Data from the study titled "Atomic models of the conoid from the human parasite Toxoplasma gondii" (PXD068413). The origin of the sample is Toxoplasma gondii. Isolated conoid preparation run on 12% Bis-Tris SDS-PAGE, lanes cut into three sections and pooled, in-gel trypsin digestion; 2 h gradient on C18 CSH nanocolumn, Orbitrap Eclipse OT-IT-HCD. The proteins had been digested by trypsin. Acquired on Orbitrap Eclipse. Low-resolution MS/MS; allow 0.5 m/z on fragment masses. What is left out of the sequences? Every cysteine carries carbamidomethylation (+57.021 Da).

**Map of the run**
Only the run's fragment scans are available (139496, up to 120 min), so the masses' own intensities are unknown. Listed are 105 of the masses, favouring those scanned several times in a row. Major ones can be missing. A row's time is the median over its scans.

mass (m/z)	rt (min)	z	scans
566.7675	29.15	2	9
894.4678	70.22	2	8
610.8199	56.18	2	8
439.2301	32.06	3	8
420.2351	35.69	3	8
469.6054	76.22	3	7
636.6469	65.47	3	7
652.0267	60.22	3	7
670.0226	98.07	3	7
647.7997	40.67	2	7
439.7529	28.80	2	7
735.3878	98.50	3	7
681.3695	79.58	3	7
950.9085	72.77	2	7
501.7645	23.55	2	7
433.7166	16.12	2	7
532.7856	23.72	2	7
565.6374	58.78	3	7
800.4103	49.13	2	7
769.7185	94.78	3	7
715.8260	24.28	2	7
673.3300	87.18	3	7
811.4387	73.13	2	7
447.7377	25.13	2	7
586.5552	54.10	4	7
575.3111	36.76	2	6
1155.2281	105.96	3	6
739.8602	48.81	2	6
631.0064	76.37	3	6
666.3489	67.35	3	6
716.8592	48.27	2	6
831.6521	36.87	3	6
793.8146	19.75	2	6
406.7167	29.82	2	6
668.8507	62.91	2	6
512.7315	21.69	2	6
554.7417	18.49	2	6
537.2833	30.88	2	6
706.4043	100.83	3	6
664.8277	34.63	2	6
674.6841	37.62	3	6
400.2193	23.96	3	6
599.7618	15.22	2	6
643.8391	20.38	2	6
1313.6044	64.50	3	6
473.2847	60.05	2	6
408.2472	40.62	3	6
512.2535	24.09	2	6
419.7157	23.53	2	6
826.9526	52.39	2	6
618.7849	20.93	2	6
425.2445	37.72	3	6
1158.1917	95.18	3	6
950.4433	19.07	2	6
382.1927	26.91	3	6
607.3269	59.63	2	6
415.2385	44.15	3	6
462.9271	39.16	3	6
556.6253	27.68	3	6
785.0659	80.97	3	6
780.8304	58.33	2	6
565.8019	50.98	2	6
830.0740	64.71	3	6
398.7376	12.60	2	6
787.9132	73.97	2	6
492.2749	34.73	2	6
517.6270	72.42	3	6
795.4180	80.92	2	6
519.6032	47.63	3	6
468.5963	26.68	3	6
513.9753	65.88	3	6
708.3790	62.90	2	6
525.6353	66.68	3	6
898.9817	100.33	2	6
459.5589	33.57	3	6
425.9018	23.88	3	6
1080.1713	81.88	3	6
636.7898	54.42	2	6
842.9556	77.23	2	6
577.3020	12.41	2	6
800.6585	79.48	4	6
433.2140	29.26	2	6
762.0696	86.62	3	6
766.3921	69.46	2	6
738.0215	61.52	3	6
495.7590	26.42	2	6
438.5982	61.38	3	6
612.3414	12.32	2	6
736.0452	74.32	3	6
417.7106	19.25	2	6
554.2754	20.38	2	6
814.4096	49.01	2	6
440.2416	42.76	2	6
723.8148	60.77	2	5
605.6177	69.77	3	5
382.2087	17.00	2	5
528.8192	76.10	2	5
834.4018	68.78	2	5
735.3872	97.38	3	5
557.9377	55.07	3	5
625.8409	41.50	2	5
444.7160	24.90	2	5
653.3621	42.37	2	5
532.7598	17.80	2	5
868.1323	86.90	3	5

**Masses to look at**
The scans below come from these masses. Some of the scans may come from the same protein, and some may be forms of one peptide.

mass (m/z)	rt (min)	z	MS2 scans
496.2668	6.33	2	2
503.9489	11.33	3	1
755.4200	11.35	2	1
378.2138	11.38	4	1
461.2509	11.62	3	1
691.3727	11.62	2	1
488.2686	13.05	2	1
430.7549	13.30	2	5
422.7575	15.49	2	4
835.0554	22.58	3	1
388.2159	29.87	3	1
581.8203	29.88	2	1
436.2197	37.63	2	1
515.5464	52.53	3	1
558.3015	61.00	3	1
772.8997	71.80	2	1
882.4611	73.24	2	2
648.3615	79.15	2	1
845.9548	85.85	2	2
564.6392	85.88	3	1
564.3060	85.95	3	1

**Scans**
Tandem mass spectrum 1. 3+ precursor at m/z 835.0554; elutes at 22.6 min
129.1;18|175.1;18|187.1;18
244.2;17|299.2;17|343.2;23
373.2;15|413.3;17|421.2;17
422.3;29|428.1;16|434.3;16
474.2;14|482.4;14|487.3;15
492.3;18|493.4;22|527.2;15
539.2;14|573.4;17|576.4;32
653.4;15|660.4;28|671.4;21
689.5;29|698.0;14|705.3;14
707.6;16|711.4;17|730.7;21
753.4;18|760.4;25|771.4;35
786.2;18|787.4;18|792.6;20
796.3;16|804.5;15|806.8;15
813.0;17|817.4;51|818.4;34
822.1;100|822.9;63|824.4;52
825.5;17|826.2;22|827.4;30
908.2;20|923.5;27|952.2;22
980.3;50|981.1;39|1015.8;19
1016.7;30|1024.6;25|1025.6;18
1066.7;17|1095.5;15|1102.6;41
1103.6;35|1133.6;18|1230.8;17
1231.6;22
First choice: VDSATAGSGDPSEVKGGEQAPEGTTR, 0.90
Protein: Uncharacterized protein (TGME49_235420, S8GE84)
Peak assignments:
175.1	y1
434.3	y4
660.4	y6
1102.6	y11
1230.8	y12
822.1	y16²⁺
908.2	y18²⁺
980.3	y20²⁺
1015.8	y21²⁺
711.4	y22³⁺
373.2	b4
474.2	b5
689.5	b8
187.1	a2 or b4²⁺
1103.6	y11 isotope

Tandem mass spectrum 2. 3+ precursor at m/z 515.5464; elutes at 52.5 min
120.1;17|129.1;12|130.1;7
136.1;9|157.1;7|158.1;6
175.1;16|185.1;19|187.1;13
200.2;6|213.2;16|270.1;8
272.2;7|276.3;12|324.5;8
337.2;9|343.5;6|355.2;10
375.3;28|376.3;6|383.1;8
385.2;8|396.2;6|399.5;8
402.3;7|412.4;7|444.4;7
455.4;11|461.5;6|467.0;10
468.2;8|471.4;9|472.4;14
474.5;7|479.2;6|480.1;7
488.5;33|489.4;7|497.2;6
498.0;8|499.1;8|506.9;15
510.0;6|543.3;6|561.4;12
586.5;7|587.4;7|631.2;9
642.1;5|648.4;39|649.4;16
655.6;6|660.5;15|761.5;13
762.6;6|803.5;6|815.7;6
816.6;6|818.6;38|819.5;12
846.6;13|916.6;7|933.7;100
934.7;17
First choice: no peptide assigned

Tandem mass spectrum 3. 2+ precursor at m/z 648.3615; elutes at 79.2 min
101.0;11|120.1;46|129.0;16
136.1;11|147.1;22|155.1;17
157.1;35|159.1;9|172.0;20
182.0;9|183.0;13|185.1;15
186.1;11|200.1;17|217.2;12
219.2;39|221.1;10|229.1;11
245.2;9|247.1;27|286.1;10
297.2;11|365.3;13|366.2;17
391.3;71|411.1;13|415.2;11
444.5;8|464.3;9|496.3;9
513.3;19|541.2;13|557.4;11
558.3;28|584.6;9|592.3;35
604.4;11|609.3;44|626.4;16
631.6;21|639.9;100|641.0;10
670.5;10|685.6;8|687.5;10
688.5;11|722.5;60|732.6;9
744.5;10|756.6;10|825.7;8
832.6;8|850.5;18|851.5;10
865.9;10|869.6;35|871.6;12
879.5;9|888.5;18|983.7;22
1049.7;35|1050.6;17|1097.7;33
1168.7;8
First choice: FVAQTVWVFAK, 0.98
Protein: Uncharacterized protein (TGME49_249690, A0A125YS66)
Peak assignments:
147.1	y1
365.3	y3
464.3	y4
850.5	y7
1049.7	y9
247.1	b2
129.0	y1-H2O
200.1	y2-H2O
229.1	b2-H2O
219.2	a2
832.6	b7 or y7-H2O
159.1	imm. W
851.5	y7 isotope
1050.6	y9 isotope

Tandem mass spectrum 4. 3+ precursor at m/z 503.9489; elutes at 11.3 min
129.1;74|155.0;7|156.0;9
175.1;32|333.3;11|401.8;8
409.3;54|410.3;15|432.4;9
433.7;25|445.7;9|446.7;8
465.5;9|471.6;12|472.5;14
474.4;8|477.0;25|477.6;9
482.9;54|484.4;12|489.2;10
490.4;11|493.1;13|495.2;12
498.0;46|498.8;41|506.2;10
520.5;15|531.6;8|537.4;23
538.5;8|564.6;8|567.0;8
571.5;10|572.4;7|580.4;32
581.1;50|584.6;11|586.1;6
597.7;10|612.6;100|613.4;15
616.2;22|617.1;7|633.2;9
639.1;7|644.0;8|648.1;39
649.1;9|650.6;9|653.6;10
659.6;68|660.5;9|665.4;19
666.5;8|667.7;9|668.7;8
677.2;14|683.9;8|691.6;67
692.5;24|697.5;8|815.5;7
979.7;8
First choice: KSAPM(ox)SGGIKKPHR, 0.99
Protein: Histone H3 (TGME49_261240, A0A125YSM1)
Peak assignments:
175.1	y1
409.3	y3
537.4	y4
665.4	y5
333.3	y5²⁺
979.7	y9
490.4	y9²⁺
612.6	y11²⁺
648.1	y12²⁺
432.4	y12³⁺
691.6	y13²⁺
639.1	y12-H2O²⁺
659.6	b13-H2O²⁺
498.0	precursor-H2O³⁺
410.3	y3 isotope
538.5	y4 isotope
666.5	y5 isotope

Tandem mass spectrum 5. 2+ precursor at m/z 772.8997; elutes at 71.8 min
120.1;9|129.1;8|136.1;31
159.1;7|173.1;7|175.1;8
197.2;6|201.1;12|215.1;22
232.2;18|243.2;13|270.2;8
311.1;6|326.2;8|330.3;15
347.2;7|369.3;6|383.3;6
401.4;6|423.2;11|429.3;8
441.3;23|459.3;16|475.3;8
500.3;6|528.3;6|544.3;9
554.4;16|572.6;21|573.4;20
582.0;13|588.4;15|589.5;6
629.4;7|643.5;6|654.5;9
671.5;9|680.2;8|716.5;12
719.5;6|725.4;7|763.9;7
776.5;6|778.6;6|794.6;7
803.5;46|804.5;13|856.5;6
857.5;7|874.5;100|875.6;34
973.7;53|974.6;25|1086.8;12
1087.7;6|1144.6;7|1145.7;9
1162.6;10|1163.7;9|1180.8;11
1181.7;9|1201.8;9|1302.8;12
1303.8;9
First choice: ELTDLVASQLQDGR, 0.99
Protein: Uncharacterized protein (TGME49_249690, A0A125YS66)
Peak assignments:
175.1	y1
232.2	y2
347.2	y3
475.3	y4
588.4	y5
716.5	y6
803.5	y7
874.5	y8
973.7	y9
1086.8	y10
1201.8	y11
1302.8	y12
243.2	b2
459.3	b4
671.5	b6
330.3	y3-NH3
856.5	y8-H2O
857.5	y8-NH3
326.2	b3-H2O
441.3	b4-H2O
554.4	b5-H2O
654.5	b6-NH3
725.4	b7-NH3
643.5	a6
215.1	y2-NH3 or a2
763.9	precursor-H2O²⁺
589.5	y5 isotope
804.5	y7 isotope
875.6	y8 isotope
974.6	y9 isotope
1087.7	y10 isotope
1303.8	y12 isotope

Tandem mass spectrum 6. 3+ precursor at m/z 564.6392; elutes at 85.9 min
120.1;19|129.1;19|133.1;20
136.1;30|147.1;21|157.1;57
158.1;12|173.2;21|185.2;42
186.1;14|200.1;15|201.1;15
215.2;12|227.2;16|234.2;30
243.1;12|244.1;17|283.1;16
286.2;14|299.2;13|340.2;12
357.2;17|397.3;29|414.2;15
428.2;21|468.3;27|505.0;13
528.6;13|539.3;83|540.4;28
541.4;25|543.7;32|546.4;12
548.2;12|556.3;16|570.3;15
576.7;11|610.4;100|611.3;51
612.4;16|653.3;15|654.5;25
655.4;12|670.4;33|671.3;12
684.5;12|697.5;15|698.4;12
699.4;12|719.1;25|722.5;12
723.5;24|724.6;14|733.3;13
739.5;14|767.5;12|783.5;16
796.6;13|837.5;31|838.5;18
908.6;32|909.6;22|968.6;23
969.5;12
First choice: ALNELELANLAAAYSK via the M+1 peak, 0.99
Protein: Uncharacterized protein (TGME49_249690, A0A125YS66)
Peak assignments:
147.1	y1
234.2	y2
397.3	y3
468.3	y4
539.3	y5
610.4	y6
723.5	y7
837.5	y8
908.6	y9
185.2	b2
299.2	b3
428.2	b4
670.4	b6
783.5	b7
968.6	b9
653.3	b6-NH3
157.1	a2
136.1	imm. Y
540.4	y5 isotope
611.3	y6 isotope
671.3	b6 isotope
724.6	y7 isotope
838.5	y8 isotope
909.6	y9 isotope
969.5	b9 isotope

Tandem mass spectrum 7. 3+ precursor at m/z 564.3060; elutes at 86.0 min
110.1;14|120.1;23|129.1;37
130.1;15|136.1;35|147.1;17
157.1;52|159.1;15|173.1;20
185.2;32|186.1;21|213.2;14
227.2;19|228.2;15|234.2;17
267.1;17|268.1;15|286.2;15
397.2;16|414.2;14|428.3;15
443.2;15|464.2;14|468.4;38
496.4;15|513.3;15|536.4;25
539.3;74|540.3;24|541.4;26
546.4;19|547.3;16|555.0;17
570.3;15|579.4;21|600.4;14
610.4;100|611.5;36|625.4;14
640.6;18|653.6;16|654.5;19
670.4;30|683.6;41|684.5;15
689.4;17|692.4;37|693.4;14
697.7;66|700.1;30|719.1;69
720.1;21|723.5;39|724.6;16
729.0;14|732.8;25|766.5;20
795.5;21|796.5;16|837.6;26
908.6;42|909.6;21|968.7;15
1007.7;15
First choice: ALNELELANLAAAYSK, 0.99
Protein: Uncharacterized protein (TGME49_249690, A0A125YS66)
Peak assignments:
147.1	y1
234.2	y2
397.2	y3
468.4	y4
539.3	y5
610.4	y6
723.5	y7
837.6	y8
908.6	y9
185.2	b2
428.3	b4
541.4	b5
670.4	b6
968.7	b9
129.1	y1-H2O
766.5	b7-NH3
157.1	a2
136.1	imm. Y
540.3	y5 isotope
611.5	y6 isotope
724.6	y7 isotope
909.6	y9 isotope

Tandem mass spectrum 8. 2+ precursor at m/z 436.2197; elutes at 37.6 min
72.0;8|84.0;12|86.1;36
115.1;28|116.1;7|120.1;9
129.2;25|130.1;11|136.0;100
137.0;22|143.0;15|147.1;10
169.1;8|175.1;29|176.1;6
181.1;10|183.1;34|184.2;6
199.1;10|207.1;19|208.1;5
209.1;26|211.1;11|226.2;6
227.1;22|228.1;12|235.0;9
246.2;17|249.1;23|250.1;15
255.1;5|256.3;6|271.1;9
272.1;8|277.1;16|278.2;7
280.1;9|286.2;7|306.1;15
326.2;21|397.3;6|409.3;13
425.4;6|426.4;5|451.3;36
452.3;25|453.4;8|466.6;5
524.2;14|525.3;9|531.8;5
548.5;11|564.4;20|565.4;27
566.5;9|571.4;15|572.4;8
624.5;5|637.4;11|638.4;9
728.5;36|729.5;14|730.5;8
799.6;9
First choice: none found

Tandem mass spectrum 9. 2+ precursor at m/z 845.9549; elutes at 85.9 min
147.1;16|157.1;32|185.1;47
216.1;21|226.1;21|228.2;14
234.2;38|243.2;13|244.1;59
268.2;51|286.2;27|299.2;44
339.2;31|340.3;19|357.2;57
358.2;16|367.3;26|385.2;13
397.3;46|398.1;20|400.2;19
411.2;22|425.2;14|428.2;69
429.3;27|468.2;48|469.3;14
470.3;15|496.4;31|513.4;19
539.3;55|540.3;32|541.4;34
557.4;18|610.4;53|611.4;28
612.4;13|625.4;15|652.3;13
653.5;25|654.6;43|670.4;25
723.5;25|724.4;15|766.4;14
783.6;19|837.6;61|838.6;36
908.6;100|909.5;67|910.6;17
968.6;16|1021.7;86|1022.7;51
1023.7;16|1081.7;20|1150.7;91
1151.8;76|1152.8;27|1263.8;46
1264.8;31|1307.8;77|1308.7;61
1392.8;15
The same neutral mass as scan 7, in a different charge state and at about the same time. The peaks in common include that scan's y2, y3, y4, y5, y6, y7, y8 and y9.
First choice: ALNELELANLAAAYSK, 0.99
Protein: Uncharacterized protein (TGME49_249690, A0A125YS66)
Peak assignments:
147.1	y1
234.2	y2
397.3	y3
468.2	y4
539.3	y5
610.4	y6
723.5	y7
837.6	y8
908.6	y9
1021.7	y10
1150.7	y11
1263.8	y12
1392.8	y13
185.1	b2
299.2	b3
428.2	b4
541.4	b5
670.4	b6
783.6	b7
968.6	b9
1081.7	b10
411.2	b4-NH3
652.3	b6-H2O
653.5	b6-NH3
766.4	b7-NH3
157.1	a2
400.2	a4
513.4	a5
429.3	b4 isotope
469.3	y4 isotope
611.4	y6 isotope
724.4	y7 isotope
838.6	y8 isotope
909.5	y9 isotope
1022.7	y10 isotope
1151.8	y11 isotope
1264.8	y12 isotope

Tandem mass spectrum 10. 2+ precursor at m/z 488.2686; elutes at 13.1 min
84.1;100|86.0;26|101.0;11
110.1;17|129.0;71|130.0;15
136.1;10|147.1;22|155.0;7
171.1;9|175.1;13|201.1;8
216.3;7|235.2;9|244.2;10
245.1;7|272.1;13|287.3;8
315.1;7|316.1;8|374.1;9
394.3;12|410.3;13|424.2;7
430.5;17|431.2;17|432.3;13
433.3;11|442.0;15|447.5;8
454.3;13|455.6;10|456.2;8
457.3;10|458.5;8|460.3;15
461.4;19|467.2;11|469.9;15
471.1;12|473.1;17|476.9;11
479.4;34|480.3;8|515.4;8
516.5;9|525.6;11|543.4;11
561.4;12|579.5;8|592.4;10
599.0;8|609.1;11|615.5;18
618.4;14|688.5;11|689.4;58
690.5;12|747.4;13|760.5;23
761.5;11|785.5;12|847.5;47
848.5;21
First choice: KSAPMSGGIK, 0.99
Protein: Histone H3 (TGME49_261240, A0A125YSM1)
Peak assignments:
147.1	y1
461.4	y5
592.4	y6
689.4	y7
760.5	y8
847.5	y9
424.2	y9²⁺
216.3	b2
287.3	b3
515.4	b5
479.4	precursor-H2O²⁺
86.0	imm. L/I
690.5	y7 isotope
761.5	y8 isotope
848.5	y9 isotope

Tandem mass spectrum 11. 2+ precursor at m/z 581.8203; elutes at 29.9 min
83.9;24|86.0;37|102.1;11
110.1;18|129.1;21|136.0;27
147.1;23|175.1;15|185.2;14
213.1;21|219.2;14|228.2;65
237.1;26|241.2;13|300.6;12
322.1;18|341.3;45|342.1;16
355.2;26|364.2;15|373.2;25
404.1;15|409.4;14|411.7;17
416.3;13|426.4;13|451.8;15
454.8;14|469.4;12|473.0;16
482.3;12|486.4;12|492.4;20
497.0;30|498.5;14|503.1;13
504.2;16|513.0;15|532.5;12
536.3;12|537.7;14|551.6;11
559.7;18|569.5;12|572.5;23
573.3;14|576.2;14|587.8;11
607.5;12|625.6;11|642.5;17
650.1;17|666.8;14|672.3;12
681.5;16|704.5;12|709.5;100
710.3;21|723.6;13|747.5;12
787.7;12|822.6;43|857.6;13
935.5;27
First choice: LNILPDQHGR, 0.99
Protein: Uncharacterized protein (TGME49_249690, A0A125YS66)
Peak assignments:
175.1	y1
709.5	y6
822.6	y7
935.5	y8
228.2	b2
341.3	b3
426.4	a4
110.1	imm. H

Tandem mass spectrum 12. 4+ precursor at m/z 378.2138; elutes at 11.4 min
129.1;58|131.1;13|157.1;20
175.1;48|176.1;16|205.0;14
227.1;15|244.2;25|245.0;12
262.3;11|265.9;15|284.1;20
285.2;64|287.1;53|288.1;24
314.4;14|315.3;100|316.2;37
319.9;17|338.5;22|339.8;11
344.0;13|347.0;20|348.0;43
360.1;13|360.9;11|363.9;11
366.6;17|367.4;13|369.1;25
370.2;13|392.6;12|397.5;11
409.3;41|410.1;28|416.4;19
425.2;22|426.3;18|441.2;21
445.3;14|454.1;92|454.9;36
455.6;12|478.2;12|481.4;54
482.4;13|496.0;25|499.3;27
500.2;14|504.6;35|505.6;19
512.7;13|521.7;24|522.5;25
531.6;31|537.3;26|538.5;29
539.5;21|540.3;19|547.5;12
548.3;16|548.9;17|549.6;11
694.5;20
Same neutral mass as scan 4, in a different charge state and at about the same time. Recurring here: scan 4's y1, y3 and y4.
First choice: KSAPM(ox)SGGIKKPHR, 0.98
Protein: Histone H3 (TGME49_261240, A0A125YSM1)
Peak assignments:
175.1	y1
409.3	y3
537.3	y4
287.1	b3
157.1	y1-H2O or y2²⁺

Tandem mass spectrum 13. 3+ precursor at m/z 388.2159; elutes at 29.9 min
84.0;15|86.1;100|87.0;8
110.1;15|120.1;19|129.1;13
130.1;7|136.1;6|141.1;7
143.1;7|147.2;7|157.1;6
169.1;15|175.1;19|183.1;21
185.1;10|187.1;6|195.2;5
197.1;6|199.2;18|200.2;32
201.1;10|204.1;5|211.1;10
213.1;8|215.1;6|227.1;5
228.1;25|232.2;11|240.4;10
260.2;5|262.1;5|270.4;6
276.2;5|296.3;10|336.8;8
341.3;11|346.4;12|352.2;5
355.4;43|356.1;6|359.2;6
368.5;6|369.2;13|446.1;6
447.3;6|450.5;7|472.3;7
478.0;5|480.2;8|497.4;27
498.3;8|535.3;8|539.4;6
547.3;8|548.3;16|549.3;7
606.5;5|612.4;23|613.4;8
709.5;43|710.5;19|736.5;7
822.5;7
Same neutral mass as scan 11, at another charge and at about the same time. Shared peaks include scan 11's b2, b3, y1, y6 and y7.
First choice: LNILPDQHGR, 0.99
Protein: Uncharacterized protein (TGME49_249690, A0A125YS66)
Peak assignments:
175.1	y1
232.2	y2
369.2	y3
185.1	y3²⁺
497.4	y4
612.4	y5
709.5	y6
355.4	y6²⁺
822.5	y7
228.1	b2
341.3	b3
215.1	y2-NH3
480.2	y4-NH3
346.4	y6-H2O²⁺
211.1	b2-NH3
200.2	a2
86.1	imm. L/I
110.1	imm. H
498.3	y4 isotope
613.4	y5 isotope
710.5	y6 isotope

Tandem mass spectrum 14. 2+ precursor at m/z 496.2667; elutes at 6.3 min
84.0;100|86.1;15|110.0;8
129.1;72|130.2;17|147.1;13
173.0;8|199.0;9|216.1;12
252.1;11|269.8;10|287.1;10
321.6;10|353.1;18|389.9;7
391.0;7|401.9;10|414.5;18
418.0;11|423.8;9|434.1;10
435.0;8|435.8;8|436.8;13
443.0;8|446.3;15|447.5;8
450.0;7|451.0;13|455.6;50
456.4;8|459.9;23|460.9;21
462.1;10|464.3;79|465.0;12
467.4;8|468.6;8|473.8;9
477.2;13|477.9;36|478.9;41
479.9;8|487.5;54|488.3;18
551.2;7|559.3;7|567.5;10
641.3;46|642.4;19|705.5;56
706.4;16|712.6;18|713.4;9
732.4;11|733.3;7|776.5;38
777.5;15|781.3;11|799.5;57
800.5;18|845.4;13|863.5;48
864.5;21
Relative to scan 10, the neutral mass is about 16.00 Da heavier. The peaks in common include that scan's b2, b3 and y1. Moved by the same mass: that scan's y7 to 705.5, y8 to 776.5, y9 to 863.5.
First choice: KSAPM(ox)SGGIK, 0.99
Protein: Histone H3 (TGME49_261240, A0A125YSM1)
Peak assignments:
147.1	y1
705.5	y7
776.5	y8
863.5	y9
216.1	b2
287.1	b3
732.4	b8
845.4	b9
129.1	y1-H2O
487.5	precursor-H2O²⁺
86.1	imm. L/I
706.4	y7 isotope
733.3	b8 isotope
777.5	y8 isotope
864.5	y9 isotope

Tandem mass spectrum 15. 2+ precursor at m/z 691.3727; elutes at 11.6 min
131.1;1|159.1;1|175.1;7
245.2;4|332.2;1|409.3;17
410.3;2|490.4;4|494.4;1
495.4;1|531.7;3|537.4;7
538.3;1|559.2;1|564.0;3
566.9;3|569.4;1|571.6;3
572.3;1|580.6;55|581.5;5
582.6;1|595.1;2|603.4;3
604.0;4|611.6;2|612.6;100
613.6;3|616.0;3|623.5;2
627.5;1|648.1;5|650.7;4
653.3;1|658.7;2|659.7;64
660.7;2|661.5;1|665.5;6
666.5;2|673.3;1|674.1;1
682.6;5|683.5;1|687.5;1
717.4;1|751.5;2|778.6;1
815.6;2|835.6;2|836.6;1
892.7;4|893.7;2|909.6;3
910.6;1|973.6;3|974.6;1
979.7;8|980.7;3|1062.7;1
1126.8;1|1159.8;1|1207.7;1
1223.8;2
Compared with scan 4, the neutral mass is about 128.09 Da lighter. Recurring here: that scan's y1, y3, y4, y5, y9, y11²⁺ and y12²⁺.
First choice: SAPM(ox)SGGIKKPHR, 0.99
Protein: Histone H3 (TGME49_261240, A0A125YSM1)
Peak assignments:
175.1	y1
409.3	y3
537.4	y4
665.5	y5
835.6	y7
892.7	y8
979.7	y9
564.0	y10²⁺
612.6	y11²⁺
648.1	y12²⁺
717.4	b8
973.6	b10
1207.7	b12
603.4	y11-H2O²⁺
682.6	precursor-H2O²⁺
410.3	y3 isotope
538.3	y4 isotope
666.5	y5 isotope
836.6	y7 isotope
893.7	y8 isotope
974.6	b10 isotope
980.7	y9 isotope

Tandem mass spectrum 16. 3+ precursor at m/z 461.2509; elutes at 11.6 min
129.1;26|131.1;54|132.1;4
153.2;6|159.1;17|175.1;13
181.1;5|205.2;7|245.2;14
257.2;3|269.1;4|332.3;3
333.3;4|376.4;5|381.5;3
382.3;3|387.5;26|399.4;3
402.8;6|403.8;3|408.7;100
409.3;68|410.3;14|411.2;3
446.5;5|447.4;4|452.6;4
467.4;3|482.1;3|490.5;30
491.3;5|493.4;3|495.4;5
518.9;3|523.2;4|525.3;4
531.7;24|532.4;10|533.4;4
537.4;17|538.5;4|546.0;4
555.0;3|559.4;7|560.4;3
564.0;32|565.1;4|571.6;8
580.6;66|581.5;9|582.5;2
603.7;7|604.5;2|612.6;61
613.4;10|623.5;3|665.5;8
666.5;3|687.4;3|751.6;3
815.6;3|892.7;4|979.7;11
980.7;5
The same neutral mass as scan 15, in a different charge state and at about the same time. Recurring here: scan 15's y1, y3, y4, y5, y8, y9, y10²⁺ and y11²⁺.
First choice: SAPM(ox)SGGIKKPHR, 0.99
Protein: Histone H3 (TGME49_261240, A0A125YSM1)
Peak assignments:
175.1	y1
409.3	y3
537.4	y4
665.5	y5
892.7	y8
979.7	y9
490.5	y9²⁺
564.0	y10²⁺
612.6	y11²⁺
408.7	y11³⁺
159.1	b2
131.1	a2
410.3	y3 isotope
538.5	y4 isotope
666.5	y5 isotope
980.7	y9 isotope

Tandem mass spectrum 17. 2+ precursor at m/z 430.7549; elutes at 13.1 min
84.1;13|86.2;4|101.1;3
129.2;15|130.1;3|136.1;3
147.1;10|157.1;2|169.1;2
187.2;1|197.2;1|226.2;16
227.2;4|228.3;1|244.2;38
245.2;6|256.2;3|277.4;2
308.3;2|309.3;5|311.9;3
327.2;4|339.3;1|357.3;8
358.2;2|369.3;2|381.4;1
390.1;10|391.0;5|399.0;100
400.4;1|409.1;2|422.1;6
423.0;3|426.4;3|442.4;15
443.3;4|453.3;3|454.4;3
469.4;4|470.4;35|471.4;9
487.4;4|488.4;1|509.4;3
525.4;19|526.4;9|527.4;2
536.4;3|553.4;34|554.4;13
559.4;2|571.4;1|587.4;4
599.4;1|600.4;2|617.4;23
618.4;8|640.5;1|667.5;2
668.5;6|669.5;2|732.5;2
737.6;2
First choice: RVTIM(ox)PK, 0.80; else RVTLM(ox)PK, 0.20
Protein: Histone H3 (TGME49_261240, A0A125YSM1)
Peak assignments (top candidate):
147.1	y1
244.2	y2
256.2	b2
357.3	b3
470.4	b4
617.4	b5
226.2	y2-H2O
487.4	y4-NH3
587.4	y5-H2O
453.3	b4-NH3
442.4	a4
129.2	a1 or y1-H2O
86.2	imm. L/I
358.2	b3 isotope
471.4	b4 isotope
488.4	y4-NH3 isotope
618.4	b5 isotope

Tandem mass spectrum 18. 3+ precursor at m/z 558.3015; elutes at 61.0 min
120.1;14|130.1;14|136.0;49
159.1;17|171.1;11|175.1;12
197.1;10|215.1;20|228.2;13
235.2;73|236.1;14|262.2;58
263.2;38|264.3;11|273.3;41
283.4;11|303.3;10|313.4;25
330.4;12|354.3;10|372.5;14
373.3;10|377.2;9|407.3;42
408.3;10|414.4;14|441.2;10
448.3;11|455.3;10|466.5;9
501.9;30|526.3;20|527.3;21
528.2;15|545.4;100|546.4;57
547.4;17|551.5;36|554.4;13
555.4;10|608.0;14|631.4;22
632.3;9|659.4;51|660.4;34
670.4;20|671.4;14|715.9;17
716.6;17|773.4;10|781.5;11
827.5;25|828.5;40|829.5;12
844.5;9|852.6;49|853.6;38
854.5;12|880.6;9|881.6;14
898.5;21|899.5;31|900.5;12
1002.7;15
Relative to scan 5, this peptide measures about 128.10 Da heavier. Moved by the same mass: that scan's y1 to 303.3 (y2 here), y6 to 844.5 (y7 here), y8 to 1002.7 (y9 here).
First choice: ELTDLVASQLQDGRK, 0.90
Protein: Uncharacterized protein (TGME49_249690, A0A125YS66)
Peak assignments:
303.3	y2
844.5	y7
466.5	y8²⁺
1002.7	y9
501.9	y9²⁺
551.5	y10²⁺
608.0	y11²⁺
715.9	y13²⁺
130.1	y1-NH3
441.2	b4-H2O
554.4	b5-H2O
215.1	a2

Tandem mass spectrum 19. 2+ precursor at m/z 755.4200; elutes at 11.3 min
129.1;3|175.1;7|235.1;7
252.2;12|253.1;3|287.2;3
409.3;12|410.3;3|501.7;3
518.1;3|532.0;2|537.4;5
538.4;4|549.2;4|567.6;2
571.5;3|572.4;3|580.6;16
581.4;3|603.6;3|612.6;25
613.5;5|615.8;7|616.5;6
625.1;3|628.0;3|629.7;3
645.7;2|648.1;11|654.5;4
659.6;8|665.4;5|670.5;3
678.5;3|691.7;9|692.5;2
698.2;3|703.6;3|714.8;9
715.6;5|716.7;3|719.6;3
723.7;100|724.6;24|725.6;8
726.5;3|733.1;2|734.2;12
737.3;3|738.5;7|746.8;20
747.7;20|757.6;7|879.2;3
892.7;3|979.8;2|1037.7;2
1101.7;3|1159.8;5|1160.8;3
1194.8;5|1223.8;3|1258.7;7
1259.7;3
Same neutral mass as scan 4, in a different charge state and at about the same time. The peaks in common include scan 4's y1, y3, y4, y5, y11²⁺, y12²⁺ and y13²⁺.
First choice: KSAPM(ox)SGGIKKPHR, 0.99
Protein: Histone H3 (TGME49_261240, A0A125YSM1)
Peak assignments:
175.1	y1
409.3	y3
537.4	y4
665.4	y5
892.7	y8
1223.8	y11
612.6	y11²⁺
648.1	y12²⁺
691.7	y13²⁺
287.2	b3
1101.7	b11
746.8	precursor-H2O²⁺
410.3	y3 isotope

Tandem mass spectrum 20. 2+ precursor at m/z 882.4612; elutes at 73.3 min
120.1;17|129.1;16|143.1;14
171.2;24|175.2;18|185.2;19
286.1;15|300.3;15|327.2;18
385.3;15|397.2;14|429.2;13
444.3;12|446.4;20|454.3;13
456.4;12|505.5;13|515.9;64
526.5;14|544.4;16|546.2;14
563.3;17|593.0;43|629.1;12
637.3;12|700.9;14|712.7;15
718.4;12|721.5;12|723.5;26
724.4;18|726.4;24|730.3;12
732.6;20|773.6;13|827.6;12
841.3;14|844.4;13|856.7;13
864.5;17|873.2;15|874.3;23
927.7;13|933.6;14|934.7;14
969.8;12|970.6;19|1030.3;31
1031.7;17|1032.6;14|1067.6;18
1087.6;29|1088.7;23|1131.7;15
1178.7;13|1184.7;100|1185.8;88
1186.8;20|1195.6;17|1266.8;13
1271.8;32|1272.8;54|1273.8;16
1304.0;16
First choice: AVSSFSPGPPLFSQSVR via the M+1 peak, 0.99
Protein: Uncharacterized protein (TGME49_235420, S8GE84)
Peak assignments:
175.2	y1
723.5	y6
933.6	y8
515.9	y9²⁺
1087.6	y10
544.4	y10²⁺
1184.7	y11
593.0	y11²⁺
1271.8	y12
171.2	b2
327.2	b4-H2O
143.1	a2
873.2	precursor-H2O²⁺
120.1	imm. F
1088.7	y10 isotope
1185.8	y11 isotope

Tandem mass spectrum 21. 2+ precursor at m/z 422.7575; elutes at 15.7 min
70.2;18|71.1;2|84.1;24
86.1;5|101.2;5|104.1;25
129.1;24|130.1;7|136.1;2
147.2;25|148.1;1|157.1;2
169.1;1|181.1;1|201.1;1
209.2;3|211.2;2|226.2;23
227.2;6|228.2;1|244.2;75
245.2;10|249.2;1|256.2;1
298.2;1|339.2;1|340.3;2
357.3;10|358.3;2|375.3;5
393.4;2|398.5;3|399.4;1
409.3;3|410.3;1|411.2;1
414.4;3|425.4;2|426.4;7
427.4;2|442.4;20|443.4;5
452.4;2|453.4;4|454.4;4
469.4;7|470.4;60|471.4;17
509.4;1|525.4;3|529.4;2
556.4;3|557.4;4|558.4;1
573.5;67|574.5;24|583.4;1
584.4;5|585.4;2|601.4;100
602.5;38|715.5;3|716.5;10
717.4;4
First choice: RVTIMPK, 0.80; else RVTLMPK, 0.20
Protein: Histone H3 (TGME49_261240, A0A125YSM1)
Peak assignments (top candidate):
147.2	y1
244.2	y2
375.3	y3
357.3	b3
470.4	b4
601.4	b5
226.2	y2-H2O
453.4	b4-NH3
584.4	b5-NH3
573.5	a5
129.1	a1 or y1-H2O
70.2	imm. P
86.1	imm. L/I
104.1	imm. M
471.4	b4 isotope
585.4	b5-NH3 isotope
602.5	b5 isotope

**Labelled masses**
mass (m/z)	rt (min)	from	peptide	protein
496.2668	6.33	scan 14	KSAPM(ox)SGGIK	Histone H3 (A0A125YSM1)
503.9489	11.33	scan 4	KSAPM(ox)SGGIKKPHR	Histone H3 (A0A125YSM1)
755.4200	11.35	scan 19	KSAPM(ox)SGGIKKPHR	Histone H3 (A0A125YSM1)
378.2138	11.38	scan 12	KSAPM(ox)SGGIKKPHR	Histone H3 (A0A125YSM1)
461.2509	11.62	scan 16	SAPM(ox)SGGIKKPHR	Histone H3 (A0A125YSM1)
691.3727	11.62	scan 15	SAPM(ox)SGGIKKPHR	Histone H3 (A0A125YSM1)
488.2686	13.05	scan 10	KSAPMSGGIK	Histone H3 (A0A125YSM1)
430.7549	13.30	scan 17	RVTIM(ox)PK (I or L uncertain)	Histone H3 (A0A125YSM1)
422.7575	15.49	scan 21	RVTIMPK (I or L uncertain)	Histone H3 (A0A125YSM1)
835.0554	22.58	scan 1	VDSATAGSGDPSEVKGGEQAPEGTTR	Uncharacterized protein (S8GE84)
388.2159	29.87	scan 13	LNILPDQHGR	Uncharacterized protein (A0A125YS66)
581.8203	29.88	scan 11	LNILPDQHGR	Uncharacterized protein (A0A125YS66)
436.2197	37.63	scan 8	no label	-
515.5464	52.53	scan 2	no label	-
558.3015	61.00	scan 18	ELTDLVASQLQDGRK	Uncharacterized protein (A0A125YS66)
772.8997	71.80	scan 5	ELTDLVASQLQDGR	Uncharacterized protein (A0A125YS66)
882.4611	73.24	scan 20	AVSSFSPGPPLFSQSVR via the M+1 peak	Uncharacterized protein (S8GE84)
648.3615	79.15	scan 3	FVAQTVWVFAK	Uncharacterized protein (A0A125YS66)
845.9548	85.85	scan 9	ALNELELANLAAAYSK	Uncharacterized protein (A0A125YS66)
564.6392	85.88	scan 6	ALNELELANLAAAYSK via the M+1 peak	Uncharacterized protein (A0A125YS66)
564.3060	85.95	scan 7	ALNELELANLAAAYSK	Uncharacterized protein (A0A125YS66)

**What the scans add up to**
- Scans 1 and 20: 2 peptides of Uncharacterized protein (TGME49_235420, S8GE84). These scans cover residues 1692-1708 and 2971-2996 of its 4118 residues.
- Scans 3, 5, 6, 7, 9, 11, 13 and 18: 5 peptides of Uncharacterized protein (TGME49_249690, A0A125YS66). These scans cover residues 178-193, 360-374, 382-392 and 462-471 of its 568 residues.
- Scans 4, 10, 12, 14, 15, 16, 17, 19 and 21: 4 peptides of Histone H3 (TGME49_261240, A0A125YSM1). These scans cover residues 28-41 and 117-123 of its 136 residues.